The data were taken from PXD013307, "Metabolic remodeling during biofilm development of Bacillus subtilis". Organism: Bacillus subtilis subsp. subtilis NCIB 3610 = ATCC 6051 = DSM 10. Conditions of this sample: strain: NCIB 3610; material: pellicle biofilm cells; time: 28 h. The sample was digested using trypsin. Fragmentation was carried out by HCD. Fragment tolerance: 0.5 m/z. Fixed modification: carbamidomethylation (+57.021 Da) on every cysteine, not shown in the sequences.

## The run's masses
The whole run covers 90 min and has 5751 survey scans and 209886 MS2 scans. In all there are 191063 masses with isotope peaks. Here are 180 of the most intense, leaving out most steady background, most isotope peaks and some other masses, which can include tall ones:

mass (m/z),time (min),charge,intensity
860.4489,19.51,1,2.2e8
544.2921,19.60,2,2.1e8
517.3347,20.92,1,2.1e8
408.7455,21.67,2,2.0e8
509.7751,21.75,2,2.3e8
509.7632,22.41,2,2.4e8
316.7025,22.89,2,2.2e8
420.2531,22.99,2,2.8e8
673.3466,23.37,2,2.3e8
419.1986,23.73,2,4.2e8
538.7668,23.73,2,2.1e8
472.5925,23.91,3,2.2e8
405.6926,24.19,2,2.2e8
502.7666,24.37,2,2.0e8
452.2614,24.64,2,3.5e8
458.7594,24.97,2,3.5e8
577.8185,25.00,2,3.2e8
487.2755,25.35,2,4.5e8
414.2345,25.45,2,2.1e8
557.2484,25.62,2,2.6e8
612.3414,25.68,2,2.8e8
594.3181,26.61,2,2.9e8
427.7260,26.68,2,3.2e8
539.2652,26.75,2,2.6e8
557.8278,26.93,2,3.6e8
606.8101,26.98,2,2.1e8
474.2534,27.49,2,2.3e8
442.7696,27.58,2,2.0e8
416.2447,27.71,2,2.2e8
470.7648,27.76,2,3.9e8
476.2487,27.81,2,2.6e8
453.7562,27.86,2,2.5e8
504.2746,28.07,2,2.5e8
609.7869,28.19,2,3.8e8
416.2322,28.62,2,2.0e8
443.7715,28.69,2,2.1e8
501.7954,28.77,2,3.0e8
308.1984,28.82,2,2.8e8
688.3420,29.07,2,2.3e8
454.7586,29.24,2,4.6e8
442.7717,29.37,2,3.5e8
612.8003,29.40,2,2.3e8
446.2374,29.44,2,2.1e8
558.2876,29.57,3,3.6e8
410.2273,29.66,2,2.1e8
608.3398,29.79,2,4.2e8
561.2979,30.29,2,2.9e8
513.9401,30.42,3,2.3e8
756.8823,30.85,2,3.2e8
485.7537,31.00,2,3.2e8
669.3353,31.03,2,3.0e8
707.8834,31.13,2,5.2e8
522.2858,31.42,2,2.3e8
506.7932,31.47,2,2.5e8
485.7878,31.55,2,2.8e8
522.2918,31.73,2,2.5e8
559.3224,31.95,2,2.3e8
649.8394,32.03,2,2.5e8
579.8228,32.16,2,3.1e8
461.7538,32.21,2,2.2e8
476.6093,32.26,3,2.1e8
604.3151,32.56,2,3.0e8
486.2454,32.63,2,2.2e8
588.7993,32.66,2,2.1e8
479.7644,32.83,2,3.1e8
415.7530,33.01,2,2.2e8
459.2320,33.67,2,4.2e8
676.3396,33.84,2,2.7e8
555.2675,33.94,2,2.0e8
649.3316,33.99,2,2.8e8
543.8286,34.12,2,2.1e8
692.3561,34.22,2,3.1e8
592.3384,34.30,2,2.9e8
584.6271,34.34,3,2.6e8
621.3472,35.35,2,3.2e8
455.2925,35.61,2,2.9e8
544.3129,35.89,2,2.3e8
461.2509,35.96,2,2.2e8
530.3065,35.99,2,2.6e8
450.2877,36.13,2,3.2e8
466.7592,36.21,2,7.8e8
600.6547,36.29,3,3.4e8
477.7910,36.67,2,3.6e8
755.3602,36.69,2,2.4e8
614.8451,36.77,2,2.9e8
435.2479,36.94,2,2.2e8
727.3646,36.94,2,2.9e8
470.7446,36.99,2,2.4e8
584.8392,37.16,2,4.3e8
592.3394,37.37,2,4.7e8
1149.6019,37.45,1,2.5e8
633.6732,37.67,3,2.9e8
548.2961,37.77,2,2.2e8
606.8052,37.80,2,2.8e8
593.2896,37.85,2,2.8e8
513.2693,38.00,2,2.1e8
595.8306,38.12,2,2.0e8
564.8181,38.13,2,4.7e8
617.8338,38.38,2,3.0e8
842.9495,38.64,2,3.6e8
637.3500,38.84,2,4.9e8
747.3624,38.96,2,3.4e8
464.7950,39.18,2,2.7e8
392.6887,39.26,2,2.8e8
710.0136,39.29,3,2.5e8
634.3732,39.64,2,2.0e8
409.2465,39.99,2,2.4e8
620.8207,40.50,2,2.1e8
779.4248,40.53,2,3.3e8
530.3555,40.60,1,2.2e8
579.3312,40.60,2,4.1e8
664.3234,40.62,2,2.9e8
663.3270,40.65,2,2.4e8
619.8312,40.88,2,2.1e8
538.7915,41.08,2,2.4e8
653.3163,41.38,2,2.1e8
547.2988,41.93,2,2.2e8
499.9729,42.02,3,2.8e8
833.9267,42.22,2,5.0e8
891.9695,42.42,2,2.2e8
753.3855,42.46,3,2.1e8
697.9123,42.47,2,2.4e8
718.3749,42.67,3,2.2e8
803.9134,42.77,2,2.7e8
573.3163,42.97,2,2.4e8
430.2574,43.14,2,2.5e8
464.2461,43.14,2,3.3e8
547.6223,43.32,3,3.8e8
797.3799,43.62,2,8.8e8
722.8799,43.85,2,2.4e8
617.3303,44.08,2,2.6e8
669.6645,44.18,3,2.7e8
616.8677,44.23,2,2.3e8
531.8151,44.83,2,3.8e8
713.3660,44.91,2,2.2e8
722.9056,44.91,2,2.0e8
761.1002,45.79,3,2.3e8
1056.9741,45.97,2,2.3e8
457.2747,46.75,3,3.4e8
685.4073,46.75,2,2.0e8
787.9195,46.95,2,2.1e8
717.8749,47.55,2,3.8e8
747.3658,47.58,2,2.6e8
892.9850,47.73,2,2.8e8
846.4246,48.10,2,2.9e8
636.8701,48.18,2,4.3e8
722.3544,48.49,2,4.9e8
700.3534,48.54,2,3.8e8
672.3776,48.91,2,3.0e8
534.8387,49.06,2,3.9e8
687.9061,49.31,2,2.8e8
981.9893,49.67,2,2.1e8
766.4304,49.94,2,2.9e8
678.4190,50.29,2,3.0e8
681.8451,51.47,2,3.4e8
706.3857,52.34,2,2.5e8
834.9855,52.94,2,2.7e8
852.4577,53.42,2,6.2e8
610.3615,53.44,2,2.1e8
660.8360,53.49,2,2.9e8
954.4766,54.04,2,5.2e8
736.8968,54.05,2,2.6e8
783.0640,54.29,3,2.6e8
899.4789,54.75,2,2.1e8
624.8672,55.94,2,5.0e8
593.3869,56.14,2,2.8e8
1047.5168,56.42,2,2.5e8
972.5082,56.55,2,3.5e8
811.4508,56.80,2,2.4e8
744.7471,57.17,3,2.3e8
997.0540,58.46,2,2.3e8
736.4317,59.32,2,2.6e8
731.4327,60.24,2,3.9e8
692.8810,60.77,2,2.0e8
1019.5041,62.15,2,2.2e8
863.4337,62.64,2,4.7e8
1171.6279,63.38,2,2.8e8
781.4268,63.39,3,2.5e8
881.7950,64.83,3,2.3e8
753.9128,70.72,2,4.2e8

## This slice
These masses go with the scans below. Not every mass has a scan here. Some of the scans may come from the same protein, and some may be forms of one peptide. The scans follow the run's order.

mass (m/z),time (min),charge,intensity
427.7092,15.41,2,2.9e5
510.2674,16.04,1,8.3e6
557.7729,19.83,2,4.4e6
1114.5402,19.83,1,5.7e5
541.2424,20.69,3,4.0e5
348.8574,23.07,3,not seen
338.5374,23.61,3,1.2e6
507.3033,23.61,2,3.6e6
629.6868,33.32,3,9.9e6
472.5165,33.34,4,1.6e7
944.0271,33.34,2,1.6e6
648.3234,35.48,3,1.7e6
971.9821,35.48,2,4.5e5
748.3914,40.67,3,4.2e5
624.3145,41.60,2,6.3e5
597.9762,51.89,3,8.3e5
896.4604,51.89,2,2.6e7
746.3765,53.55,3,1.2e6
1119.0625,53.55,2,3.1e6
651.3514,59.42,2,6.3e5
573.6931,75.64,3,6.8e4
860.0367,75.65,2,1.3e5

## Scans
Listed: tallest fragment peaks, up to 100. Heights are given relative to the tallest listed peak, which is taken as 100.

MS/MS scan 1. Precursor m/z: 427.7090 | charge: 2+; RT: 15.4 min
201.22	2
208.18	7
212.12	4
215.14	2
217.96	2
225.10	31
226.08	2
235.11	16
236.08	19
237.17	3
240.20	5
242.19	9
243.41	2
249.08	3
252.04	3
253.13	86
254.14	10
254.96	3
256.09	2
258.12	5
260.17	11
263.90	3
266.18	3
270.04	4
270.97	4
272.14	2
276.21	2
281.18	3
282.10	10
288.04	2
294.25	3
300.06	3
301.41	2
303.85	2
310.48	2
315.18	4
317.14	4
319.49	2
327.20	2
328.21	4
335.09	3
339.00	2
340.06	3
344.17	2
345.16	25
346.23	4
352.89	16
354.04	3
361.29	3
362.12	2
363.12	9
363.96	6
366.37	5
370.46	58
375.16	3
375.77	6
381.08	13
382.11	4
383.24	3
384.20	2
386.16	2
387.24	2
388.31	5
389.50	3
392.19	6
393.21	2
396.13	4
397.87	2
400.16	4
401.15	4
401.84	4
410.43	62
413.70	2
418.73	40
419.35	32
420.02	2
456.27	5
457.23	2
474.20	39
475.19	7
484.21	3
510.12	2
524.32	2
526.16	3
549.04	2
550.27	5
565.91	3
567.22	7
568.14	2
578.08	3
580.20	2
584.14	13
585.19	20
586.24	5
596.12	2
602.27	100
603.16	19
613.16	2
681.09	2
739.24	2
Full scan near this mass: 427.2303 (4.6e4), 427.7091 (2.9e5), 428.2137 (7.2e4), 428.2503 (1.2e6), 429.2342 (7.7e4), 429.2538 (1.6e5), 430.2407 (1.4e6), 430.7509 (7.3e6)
Candidate: DHQEGIR - 99%
Protein: Putative enoyl-CoA hydratase/isomerase YhaR (yhaR, O07533)
Explained peaks:
m/z 602.27: y5
m/z 253.13: b2
m/z 370.46: y6++
m/z 418.73: p-H2O++
m/z 474.20: y4
m/z 225.10: a2
m/z 345.16: y3
m/z 585.19: y5-NH3
m/z 603.16: y5 M+1
m/z 235.11: b2-H2O
m/z 381.08: b3
m/z 363.12: b3-H2O
m/z 475.19: y4 M+1
m/z 567.22: b5
m/z 586.24: y5-NH3 M+1
m/z 382.11: b3 M+1
m/z 568.14: b5 M+1
m/z 510.12: b4

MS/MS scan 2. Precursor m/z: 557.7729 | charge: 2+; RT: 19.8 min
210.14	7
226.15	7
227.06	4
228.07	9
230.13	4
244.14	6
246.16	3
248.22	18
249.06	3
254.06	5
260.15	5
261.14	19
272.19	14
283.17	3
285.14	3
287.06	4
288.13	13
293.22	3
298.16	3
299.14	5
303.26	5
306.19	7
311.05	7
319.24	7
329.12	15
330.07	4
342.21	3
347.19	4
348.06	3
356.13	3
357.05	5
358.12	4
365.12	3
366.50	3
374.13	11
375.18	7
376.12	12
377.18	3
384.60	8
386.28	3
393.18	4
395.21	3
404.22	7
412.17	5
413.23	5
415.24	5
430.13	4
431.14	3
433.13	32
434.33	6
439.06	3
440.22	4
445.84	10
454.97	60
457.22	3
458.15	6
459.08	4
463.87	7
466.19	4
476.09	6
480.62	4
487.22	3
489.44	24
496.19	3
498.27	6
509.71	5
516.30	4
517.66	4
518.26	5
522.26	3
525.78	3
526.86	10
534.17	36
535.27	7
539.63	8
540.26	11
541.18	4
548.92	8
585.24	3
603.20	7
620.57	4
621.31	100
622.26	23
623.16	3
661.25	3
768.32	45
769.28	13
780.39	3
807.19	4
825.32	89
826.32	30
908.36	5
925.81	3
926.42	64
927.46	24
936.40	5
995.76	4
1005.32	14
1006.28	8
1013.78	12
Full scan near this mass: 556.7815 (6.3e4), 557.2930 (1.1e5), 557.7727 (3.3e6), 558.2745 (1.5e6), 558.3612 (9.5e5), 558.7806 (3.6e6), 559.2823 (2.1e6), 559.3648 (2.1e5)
Candidate: TSTGFSTGGATK - 99%
Protein: Deoxyribose-phosphate aldolase (deoC, P39121)
Explained peaks:
m/z 621.31: y7
m/z 825.32: y9
m/z 926.42: y10
m/z 768.32: y8
m/z 534.17: y6
m/z 433.13: y5
m/z 826.32: y9 M+1
m/z 927.46: y10 M+1
m/z 622.26: y7 M+1
m/z 248.22: y2
m/z 329.12: b4-H2O
m/z 272.19: b3-H2O
m/z 769.28: y8 M+1
m/z 376.12: y4
m/z 384.60: y8++
m/z 535.27: y6 M+1
m/z 603.20: y7-H2O
m/z 434.33: y5 M+1
m/z 476.09: b5-H2O
m/z 908.36: y10-H2O
m/z 347.19: b4
m/z 230.13: y2-H2O
m/z 466.19: a5
m/z 377.18: y4 M+1

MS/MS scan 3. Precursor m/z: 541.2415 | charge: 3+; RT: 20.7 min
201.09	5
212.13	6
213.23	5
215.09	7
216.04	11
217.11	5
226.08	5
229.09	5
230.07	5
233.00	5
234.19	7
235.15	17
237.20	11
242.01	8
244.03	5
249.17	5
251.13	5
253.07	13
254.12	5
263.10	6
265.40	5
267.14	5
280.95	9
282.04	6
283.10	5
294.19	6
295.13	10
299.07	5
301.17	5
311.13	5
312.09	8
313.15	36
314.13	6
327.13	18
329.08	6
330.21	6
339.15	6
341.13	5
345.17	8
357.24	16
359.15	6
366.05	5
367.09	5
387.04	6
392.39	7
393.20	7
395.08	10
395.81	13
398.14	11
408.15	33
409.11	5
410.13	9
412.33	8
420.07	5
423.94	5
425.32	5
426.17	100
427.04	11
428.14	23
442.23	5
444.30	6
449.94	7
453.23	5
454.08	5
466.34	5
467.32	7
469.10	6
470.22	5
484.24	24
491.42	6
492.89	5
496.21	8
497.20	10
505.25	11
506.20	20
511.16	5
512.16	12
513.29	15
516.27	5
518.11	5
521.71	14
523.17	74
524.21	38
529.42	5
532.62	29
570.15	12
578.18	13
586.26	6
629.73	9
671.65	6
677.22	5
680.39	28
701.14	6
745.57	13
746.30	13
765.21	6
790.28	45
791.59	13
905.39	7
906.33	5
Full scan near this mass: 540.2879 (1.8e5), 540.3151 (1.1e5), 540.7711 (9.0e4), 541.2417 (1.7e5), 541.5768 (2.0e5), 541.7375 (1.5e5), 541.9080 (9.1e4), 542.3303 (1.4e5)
Candidate: MMTSEHDPDQFKR - 99%
Protein: Putative enoyl-CoA hydratase/isomerase YhaR (yhaR, O07533)
Explained peaks:
m/z 523.17: b9++
m/z 790.28: y6
m/z 680.39: y11++
m/z 235.15: a2
m/z 521.71: y8++
m/z 395.81: y6++
m/z 746.30: y12++
m/z 629.73: y10++
m/z 905.39: y7
m/z 263.10: b2
m/z 906.33: y7 M+1

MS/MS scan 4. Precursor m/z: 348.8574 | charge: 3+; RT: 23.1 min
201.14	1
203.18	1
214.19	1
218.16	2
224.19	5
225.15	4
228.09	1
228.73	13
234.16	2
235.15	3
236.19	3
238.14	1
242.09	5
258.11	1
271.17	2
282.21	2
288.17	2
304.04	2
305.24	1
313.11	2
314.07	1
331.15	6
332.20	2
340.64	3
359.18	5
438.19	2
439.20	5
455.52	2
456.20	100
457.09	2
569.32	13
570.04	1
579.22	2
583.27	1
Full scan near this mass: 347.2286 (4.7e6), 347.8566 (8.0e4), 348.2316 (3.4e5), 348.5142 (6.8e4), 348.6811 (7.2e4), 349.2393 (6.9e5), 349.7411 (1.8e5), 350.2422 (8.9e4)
Candidate: unassigned

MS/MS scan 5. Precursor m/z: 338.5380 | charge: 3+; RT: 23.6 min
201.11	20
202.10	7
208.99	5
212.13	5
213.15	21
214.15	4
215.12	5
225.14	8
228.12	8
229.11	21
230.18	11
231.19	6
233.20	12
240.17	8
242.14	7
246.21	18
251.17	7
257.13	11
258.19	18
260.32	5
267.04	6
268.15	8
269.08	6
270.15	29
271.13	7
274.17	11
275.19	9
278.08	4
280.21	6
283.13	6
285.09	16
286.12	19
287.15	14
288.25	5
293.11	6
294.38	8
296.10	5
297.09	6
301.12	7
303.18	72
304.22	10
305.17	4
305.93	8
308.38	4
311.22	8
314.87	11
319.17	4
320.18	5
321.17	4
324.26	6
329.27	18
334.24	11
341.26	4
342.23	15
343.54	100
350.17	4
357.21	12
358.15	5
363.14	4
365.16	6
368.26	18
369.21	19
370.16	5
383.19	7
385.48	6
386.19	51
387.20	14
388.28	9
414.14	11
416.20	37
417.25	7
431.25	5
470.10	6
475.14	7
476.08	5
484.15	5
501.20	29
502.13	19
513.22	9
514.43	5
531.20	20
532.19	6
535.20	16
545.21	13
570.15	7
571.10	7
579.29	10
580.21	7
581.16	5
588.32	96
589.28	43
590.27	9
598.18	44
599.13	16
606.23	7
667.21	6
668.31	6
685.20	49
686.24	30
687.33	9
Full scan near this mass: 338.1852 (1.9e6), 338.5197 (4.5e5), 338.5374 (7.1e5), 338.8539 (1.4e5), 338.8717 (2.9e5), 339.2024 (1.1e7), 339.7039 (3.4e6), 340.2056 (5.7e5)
Candidate: KTVGPDIGVK - 99%
Protein: Deoxyribose-phosphate aldolase (deoC, P39121)
Explained peaks:
m/z 343.54: y7++
m/z 303.18: y3
m/z 386.19: b4
m/z 685.20: y7
m/z 598.18: b6
m/z 416.20: y4
m/z 531.20: y5
m/z 246.21: y2
m/z 329.27: b3
m/z 285.09: y3-H2O
m/z 599.13: b6 M+1
m/z 387.20: b4 M+1
m/z 314.87: y6++
m/z 228.12: y2-H2O
m/z 417.25: y4 M+1
m/z 532.19: y5 M+1

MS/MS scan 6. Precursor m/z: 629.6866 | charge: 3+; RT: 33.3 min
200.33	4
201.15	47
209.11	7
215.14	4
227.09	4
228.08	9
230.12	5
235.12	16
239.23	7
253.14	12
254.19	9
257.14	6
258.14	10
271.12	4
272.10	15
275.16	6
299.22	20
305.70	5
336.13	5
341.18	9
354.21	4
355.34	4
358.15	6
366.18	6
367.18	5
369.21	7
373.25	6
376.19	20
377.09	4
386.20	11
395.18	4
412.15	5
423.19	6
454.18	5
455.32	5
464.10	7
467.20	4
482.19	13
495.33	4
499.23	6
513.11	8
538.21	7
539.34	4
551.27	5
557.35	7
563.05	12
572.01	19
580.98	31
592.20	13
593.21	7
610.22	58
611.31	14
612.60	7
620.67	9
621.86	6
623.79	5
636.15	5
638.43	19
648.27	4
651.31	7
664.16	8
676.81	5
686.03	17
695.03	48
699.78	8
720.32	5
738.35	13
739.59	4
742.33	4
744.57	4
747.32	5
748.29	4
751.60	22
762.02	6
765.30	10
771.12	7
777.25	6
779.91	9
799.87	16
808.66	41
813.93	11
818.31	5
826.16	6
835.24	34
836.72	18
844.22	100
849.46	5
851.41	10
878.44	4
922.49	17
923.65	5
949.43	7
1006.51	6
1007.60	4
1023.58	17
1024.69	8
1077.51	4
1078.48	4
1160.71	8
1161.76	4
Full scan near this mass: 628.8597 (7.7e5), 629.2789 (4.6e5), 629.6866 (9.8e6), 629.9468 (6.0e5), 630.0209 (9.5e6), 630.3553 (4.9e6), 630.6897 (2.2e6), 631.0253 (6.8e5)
Candidate: SLANIIDHTALKPHTQK - 99%
Protein: Deoxyribose-phosphate aldolase (deoC, P39121)
Explained peaks:
m/z 844.22: y15++
m/z 610.22: y5
m/z 695.03: y12++
m/z 201.15: b2
m/z 808.66: y14++
m/z 580.98: y10++
m/z 751.60: y13++
m/z 376.19: y3
m/z 638.43: y11++
m/z 572.01: y10-H2O++
m/z 686.03: y12-H2O++
m/z 1023.58: y9
m/z 922.49: y8
m/z 799.87: y14-NH3++ or y14-H2O++
m/z 272.10: b3
m/z 611.31: y5 M+1
m/z 592.20: y5-H2O
m/z 738.35: y6
m/z 482.19: b5-NH3
m/z 563.05: y15+++
m/z 386.20: b4
m/z 258.14: y2-NH3
m/z 851.41: y7
m/z 1160.71: y10
m/z 1024.69: y9 M+1
m/z 499.23: b5
m/z 275.16: y2
m/z 923.65: y8 M+1
m/z 720.32: y6-H2O
m/z 1161.76: y10 M+1
m/z 377.09: y3 M+1

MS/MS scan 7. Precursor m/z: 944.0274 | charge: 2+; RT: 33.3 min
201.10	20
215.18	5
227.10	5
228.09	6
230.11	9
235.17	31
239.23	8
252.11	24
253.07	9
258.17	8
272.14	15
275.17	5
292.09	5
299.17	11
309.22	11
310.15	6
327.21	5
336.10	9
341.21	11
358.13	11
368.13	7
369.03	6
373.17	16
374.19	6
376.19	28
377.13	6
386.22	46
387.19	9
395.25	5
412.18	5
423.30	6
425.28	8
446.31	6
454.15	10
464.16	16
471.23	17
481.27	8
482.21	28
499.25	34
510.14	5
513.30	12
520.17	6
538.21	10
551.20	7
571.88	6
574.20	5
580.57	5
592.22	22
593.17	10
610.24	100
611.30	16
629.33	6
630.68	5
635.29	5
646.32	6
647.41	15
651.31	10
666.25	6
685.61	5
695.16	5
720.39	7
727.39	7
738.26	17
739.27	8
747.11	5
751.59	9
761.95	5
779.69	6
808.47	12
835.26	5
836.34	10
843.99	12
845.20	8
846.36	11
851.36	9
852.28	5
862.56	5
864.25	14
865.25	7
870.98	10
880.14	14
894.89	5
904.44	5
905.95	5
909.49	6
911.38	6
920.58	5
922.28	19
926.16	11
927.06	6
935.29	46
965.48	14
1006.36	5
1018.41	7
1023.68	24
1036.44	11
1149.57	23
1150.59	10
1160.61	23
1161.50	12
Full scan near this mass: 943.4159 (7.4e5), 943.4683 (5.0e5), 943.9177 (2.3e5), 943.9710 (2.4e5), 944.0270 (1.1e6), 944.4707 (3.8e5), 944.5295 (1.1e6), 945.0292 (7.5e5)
The same neutral mass as scan 6, in a different charge state and at about the same time. Recurring here: that scan's y5, y6, y7, y9, y10, y13++, y14++ and y15++.
Candidate: SLANIIDHTALKPHTQK - 99%
Protein: Deoxyribose-phosphate aldolase (deoC, P39121)
Explained peaks:
m/z 610.24: y5
m/z 386.22: b4
m/z 935.29: p-H2O++
m/z 499.25: b5
m/z 376.19: y3
m/z 482.21: b5-NH3
m/z 1023.68: y9
m/z 1160.61: y10
m/z 1149.57: b11
m/z 201.10: b2
m/z 738.26: y6
m/z 471.23: a5
m/z 611.30: y5 M+1
m/z 272.14: b3
m/z 965.48: b9
m/z 1161.50: y10 M+1
m/z 843.99: y15++
m/z 513.30: y4
m/z 808.47: y14++
m/z 358.13: a4 or y3-H2O
m/z 846.36: b8-H2O
m/z 1036.44: b10
m/z 870.98: b16++
m/z 1150.59: b11 M+1
m/z 751.59: y13++
m/z 387.19: b4 M+1
m/z 851.36: y7
m/z 481.27: b5-H2O
m/z 739.27: y6 M+1
m/z 368.13: b4-H2O
m/z 720.39: y6-H2O
m/z 727.39: b7
m/z 1018.41: b10-H2O
m/z 377.13: y3 M+1
m/z 275.17: y2
m/z 904.44: y8-H2O
m/z 852.28: y7 M+1

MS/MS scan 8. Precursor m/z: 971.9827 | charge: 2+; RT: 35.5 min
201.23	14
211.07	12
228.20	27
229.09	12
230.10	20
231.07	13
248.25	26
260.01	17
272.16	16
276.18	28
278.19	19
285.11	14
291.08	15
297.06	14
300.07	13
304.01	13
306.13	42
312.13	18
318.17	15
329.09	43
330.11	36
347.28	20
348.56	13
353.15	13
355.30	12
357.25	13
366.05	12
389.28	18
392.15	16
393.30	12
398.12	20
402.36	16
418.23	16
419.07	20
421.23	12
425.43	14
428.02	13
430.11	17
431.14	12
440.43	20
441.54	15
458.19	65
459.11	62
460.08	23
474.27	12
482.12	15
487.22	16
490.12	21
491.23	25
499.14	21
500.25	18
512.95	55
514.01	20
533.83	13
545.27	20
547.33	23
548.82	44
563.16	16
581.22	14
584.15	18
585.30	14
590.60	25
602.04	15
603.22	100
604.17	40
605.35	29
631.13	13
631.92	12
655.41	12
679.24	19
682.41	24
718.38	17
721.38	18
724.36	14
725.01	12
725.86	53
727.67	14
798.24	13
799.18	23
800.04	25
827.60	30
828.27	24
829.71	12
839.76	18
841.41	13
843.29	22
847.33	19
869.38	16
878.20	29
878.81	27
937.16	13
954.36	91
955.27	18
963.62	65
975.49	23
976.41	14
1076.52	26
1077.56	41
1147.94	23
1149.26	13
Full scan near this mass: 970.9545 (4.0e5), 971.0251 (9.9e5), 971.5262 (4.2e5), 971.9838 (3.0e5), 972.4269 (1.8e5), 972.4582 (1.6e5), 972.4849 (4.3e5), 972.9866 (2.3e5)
Candidate: TSTGFSTGGATKEDIALMR - 99%
Protein: Deoxyribose-phosphate aldolase (deoC, P39121)
Explained peaks:
m/z 603.22: y5
m/z 725.86: y14++
m/z 548.82: b12++
m/z 329.09: b4-H2O
m/z 306.13: y2
m/z 604.17: y5 M+1
m/z 827.60: y16++
m/z 1076.52: y9
m/z 682.41: b7
m/z 975.49: y8
m/z 490.12: y4
m/z 347.28: b4
m/z 419.07: y3
m/z 847.33: y7
m/z 721.38: b8-H2O
m/z 718.38: y6
m/z 272.16: b3-H2O
m/z 563.16: b6-H2O
m/z 976.41: y8 M+1
m/z 581.22: b6

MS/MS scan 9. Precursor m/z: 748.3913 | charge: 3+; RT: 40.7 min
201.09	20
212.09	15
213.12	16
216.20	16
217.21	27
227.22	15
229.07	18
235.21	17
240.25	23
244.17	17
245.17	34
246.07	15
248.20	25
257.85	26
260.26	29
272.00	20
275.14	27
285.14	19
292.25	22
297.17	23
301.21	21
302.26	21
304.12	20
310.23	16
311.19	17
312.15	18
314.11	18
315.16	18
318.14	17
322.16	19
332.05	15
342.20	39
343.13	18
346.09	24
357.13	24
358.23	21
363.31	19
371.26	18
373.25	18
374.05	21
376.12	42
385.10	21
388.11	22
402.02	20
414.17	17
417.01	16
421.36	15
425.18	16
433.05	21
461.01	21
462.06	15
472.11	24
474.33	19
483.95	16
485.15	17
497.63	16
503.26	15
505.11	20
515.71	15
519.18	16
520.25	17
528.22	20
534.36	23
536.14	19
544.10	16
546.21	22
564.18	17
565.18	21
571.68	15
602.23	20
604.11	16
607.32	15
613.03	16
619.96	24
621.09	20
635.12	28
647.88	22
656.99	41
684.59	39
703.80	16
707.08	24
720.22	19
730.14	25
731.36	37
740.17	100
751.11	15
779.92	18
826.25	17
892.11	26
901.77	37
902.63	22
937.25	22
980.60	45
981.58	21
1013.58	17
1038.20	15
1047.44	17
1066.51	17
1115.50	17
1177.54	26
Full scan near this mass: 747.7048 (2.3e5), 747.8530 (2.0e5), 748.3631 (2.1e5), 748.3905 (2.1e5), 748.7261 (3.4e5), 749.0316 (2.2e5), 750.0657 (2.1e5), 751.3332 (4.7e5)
Candidate: LAVSAGADFVKTSTGFSTGGATK[Butyryl] - 65% or LAVSAGADFVK[Butyryl]TSTGFSTGGATK - 20%
Positional isomers that this scan does not fully resolve.
Protein: Deoxyribose-phosphate aldolase (deoC, P39121)
Explained peaks (first sequence):
m/z 980.60: y20++
m/z 656.99: y13++
m/z 901.77: y18++
m/z 217.21: y1
m/z 937.25: y19++
m/z 779.92: y15++
m/z 371.26: b4
m/z 318.14: y2
m/z 503.26: y5

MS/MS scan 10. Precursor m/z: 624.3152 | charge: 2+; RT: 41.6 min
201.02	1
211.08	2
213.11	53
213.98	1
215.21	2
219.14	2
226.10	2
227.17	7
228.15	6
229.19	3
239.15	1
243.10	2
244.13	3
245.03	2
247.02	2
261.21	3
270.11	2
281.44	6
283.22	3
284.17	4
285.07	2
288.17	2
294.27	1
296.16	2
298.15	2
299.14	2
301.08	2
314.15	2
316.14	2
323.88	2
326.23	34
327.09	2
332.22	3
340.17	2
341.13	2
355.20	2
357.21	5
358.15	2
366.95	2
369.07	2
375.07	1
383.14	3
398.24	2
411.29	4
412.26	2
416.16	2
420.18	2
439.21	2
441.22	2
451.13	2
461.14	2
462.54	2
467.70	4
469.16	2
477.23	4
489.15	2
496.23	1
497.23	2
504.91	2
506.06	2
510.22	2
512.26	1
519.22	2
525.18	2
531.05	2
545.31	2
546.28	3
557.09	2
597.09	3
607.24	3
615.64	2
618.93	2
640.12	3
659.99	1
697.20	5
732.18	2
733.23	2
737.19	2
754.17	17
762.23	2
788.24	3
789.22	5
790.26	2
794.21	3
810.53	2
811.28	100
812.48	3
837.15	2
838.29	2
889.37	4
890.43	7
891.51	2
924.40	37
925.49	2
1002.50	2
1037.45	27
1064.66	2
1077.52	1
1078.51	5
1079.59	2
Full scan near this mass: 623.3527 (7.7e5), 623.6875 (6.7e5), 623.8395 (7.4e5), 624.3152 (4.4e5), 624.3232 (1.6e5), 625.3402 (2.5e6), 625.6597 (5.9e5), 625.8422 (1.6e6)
Candidate: GIGMTGWEQIR - 90%
Protein: Glycine betaine/carnitine/choline transport system permease protein OpuCB (opuCB, O34878)
Explained peaks:
m/z 889.37: y7
m/z 788.24: y6
m/z 545.31: y4
m/z 270.11: y2-H2O

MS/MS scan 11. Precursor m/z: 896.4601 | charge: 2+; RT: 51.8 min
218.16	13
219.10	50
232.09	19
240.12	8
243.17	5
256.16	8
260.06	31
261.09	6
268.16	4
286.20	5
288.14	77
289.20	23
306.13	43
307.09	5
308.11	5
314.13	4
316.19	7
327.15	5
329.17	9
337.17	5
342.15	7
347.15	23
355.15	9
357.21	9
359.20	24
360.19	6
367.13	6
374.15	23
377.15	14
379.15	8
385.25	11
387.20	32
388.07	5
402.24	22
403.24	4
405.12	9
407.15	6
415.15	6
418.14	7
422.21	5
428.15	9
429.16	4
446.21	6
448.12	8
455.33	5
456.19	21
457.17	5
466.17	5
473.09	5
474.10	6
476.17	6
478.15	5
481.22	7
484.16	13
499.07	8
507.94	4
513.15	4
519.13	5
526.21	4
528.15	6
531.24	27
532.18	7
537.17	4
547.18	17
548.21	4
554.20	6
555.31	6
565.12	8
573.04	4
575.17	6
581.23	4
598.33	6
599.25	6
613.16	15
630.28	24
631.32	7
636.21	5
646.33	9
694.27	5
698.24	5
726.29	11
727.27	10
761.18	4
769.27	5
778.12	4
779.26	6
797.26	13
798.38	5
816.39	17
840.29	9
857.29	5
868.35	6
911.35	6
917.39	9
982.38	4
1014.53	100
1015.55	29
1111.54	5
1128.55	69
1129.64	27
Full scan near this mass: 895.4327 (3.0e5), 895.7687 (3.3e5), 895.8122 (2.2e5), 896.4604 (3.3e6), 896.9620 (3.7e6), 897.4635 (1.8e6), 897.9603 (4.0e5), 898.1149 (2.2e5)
Candidate: FASVCVNPTWVELAAK - 99%
Protein: Deoxyribose-phosphate aldolase (deoC, P39121)
Explained peaks:
m/z 1014.53: y9
m/z 288.14: b3-H2O
m/z 1128.55: y10
m/z 219.10: b2
m/z 306.13: b3
m/z 387.20: b4-H2O
m/z 1015.55: y9 M+1
m/z 531.24: y5
m/z 1129.64: y10 M+1
m/z 630.28: y6
m/z 289.20: y3
m/z 402.24: y4
m/z 816.39: y7
m/z 547.18: b5-H2O
m/z 377.15: a4
m/z 218.16: y2
m/z 385.25: y4-NH3
m/z 917.39: y8
m/z 646.33: b6-H2O
m/z 405.12: b4
m/z 565.12: b5
m/z 631.32: y6 M+1
m/z 532.18: y5 M+1
m/z 388.07: b4-H2O M+1
m/z 636.21: a6
m/z 857.29: b8-H2O
m/z 1111.54: y10-NH3
m/z 537.17: a5
m/z 403.24: y4 M+1

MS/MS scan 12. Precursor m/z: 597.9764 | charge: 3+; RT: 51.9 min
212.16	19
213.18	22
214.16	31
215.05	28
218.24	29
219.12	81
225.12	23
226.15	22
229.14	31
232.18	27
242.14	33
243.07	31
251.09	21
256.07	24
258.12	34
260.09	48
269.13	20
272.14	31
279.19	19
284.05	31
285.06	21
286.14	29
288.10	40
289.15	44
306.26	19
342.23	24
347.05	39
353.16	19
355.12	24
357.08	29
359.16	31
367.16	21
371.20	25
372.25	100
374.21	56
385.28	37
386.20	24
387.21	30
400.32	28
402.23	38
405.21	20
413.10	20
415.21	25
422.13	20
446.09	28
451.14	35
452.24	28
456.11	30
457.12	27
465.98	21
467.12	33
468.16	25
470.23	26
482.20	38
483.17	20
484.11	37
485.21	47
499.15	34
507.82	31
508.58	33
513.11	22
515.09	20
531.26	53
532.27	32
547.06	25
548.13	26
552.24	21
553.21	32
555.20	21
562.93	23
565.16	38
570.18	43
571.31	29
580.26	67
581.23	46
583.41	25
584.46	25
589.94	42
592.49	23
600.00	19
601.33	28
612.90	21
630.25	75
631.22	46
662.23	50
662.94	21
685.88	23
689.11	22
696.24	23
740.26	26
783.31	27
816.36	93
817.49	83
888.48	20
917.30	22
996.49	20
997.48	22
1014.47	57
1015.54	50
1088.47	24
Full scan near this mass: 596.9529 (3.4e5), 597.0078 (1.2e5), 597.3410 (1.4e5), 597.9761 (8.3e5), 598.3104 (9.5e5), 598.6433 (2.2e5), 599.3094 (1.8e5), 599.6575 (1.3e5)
Same neutral mass as scan 11, in a different charge state and at about the same time. The peaks in common include scan 11's b4, b5, y3, y4, y5, y6, y7 and y9.
Candidate: FASVCVNPTWVELAAK - 99%
Protein: Deoxyribose-phosphate aldolase (deoC, P39121)
Explained peaks:
m/z 816.36: y7
m/z 219.12: b2
m/z 630.25: y6
m/z 1014.47: y9
m/z 531.26: y5
m/z 289.15: y3
m/z 288.10: b3-H2O
m/z 402.23: y4
m/z 565.16: b5
m/z 507.82: y9++
m/z 696.24: b12++
m/z 997.48: y9-NH3
m/z 405.21: b4

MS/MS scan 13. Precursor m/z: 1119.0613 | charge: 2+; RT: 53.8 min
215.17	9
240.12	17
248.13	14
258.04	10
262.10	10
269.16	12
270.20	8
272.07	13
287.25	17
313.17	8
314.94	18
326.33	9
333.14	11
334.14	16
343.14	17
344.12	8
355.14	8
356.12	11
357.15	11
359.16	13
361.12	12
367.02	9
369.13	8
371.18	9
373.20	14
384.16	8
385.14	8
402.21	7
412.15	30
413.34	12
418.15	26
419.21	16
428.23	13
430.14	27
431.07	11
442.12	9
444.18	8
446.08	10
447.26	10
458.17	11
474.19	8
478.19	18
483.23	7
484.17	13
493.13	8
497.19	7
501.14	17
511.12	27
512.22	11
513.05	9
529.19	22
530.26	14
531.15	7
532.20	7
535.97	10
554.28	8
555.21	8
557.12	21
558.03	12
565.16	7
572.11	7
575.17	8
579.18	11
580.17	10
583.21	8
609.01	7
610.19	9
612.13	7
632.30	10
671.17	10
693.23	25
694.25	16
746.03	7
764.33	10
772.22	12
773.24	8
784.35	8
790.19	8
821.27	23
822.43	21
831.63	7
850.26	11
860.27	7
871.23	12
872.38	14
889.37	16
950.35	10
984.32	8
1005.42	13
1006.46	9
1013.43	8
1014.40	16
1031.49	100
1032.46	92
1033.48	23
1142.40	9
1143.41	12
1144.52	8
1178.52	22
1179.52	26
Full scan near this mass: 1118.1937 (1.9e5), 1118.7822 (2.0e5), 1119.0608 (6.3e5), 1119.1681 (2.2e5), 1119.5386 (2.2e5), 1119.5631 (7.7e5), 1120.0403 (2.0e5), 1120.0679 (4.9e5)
Candidate: GTGVDVCTVIGFPLGANTTETK - 99%
Protein: Deoxyribose-phosphate aldolase (deoC, P39121)
Explained peaks:
m/z 1031.49: y10
m/z 412.15: b5-H2O
m/z 511.12: b6-H2O
m/z 430.14: b5
m/z 693.23: y6
m/z 821.27: y8
m/z 529.19: b6
m/z 1178.52: y11
m/z 478.19: y4
m/z 889.37: b9
m/z 1014.40: y10-NH3
m/z 248.13: y2
m/z 359.16: y3-H2O
m/z 772.22: b8-H2O
m/z 413.34: b5-H2O M+1
m/z 512.22: b6-H2O M+1
m/z 579.18: y5
m/z 671.17: b7-H2O
m/z 764.33: y7
m/z 984.32: b10-H2O
m/z 790.19: b8
m/z 1013.43: y10-H2O
m/z 402.21: a5

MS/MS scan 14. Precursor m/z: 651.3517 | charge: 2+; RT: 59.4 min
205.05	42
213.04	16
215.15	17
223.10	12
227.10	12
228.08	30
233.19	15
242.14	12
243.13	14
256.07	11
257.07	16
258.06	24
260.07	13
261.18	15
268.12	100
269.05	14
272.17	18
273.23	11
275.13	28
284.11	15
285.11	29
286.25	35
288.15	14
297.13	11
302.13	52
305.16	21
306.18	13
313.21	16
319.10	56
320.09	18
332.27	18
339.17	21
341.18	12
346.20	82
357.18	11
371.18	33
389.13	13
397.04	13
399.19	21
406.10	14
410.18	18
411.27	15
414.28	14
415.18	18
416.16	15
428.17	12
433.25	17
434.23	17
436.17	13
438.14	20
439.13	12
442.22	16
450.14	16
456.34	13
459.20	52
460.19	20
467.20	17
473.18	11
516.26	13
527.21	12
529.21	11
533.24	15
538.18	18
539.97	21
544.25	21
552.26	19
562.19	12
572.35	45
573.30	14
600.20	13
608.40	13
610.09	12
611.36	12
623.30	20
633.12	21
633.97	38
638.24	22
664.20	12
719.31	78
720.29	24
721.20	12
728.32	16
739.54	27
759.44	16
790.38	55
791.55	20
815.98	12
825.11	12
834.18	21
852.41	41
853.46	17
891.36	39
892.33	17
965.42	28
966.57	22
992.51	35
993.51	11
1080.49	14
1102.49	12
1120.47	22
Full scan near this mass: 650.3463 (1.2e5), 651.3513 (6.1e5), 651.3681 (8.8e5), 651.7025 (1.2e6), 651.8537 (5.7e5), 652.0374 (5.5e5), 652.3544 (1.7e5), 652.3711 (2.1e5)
Candidate: no confident match

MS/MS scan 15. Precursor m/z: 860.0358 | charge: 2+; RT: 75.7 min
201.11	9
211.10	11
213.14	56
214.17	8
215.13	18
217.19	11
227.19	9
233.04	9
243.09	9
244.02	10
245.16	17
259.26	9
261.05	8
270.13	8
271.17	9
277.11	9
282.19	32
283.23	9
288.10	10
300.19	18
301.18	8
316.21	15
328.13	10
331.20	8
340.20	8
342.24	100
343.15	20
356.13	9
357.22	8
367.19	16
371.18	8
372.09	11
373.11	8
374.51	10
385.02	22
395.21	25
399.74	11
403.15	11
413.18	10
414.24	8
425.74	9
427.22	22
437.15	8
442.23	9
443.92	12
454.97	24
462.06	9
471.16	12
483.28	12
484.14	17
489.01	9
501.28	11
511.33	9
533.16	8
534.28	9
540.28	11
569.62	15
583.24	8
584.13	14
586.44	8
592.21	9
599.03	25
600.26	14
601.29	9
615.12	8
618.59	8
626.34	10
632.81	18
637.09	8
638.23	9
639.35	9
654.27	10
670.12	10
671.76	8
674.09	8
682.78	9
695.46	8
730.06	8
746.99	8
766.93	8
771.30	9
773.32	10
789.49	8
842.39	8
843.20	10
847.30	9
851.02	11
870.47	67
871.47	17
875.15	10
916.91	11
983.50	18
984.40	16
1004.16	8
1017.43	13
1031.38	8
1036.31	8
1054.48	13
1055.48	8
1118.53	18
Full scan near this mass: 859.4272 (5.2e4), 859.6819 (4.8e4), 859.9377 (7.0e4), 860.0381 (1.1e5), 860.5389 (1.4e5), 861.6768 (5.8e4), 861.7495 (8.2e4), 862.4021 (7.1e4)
Candidate: LVEIPLAIPIIMAGIR - 99%
Protein: Glycine betaine/carnitine/choline transport system permease protein OpuCB (opuCB, O34878)
Explained peaks:
m/z 342.24: b3
m/z 870.47: y8
m/z 213.14: b2
m/z 427.22: a4
m/z 983.50: y9
m/z 871.47: y8 M+1
m/z 1054.48: y10
m/z 851.02: p-H2O++
m/z 288.10: y2
m/z 773.32: y7
m/z 328.13: y3-NH3
m/z 271.17: y2-NH3
m/z 534.28: b5-H2O
m/z 270.13: y2-H2O
m/z 437.15: b4-H2O
m/z 1055.48: y10 M+1

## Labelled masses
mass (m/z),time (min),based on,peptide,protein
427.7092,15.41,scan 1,DHQEGIR,yhaR
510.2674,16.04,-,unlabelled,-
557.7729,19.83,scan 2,TSTGFSTGGATK,deoC
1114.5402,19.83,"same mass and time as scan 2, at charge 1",TSTGFSTGGATK,deoC
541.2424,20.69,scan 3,MMTSEHDPDQFKR,yhaR
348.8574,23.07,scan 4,unlabelled,-
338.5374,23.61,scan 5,KTVGPDIGVK,deoC
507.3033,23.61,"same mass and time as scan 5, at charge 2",KTVGPDIGVK,deoC
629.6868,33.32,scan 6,SLANIIDHTALKPHTQK,deoC
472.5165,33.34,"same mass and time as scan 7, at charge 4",SLANIIDHTALKPHTQK,deoC
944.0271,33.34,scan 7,SLANIIDHTALKPHTQK,deoC
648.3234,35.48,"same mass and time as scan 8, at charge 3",TSTGFSTGGATKEDIALMR,deoC
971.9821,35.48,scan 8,TSTGFSTGGATKEDIALMR,deoC
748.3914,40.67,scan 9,LAVSAGADFVKTSTGFSTGGATK[Butyryl] (site uncertain),deoC
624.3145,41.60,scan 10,GIGMTGWEQIR,opuCB
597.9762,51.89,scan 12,FASVCVNPTWVELAAK,deoC
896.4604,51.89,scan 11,FASVCVNPTWVELAAK,deoC
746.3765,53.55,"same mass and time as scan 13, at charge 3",GTGVDVCTVIGFPLGANTTETK,deoC
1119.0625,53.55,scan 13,GTGVDVCTVIGFPLGANTTETK,deoC
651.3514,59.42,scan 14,unlabelled,-
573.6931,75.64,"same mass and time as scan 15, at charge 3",LVEIPLAIPIIMAGIR,opuCB
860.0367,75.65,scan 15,LVEIPLAIPIIMAGIR,opuCB

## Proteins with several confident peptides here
- Scans 1 and 3: 2 peptides of Putative enoyl-CoA hydratase/isomerase YhaR (yhaR, O07533). These scans cover residues 66-78 and 237-243 of its 255 residues.
- Scans 2, 5, 6, 7, 8, 9, 11, 12 and 13: 7 peptides of Deoxyribose-phosphate aldolase (deoC, P39121). These scans cover residues 2-18, 33-48, 52-73 and 142-181 of its 223 residues.
- Scans 10 and 15: 2 peptides of Glycine betaine/carnitine/choline transport system permease protein OpuCB (opuCB, O34878). These scans cover residues 117-143 of its 217 residues.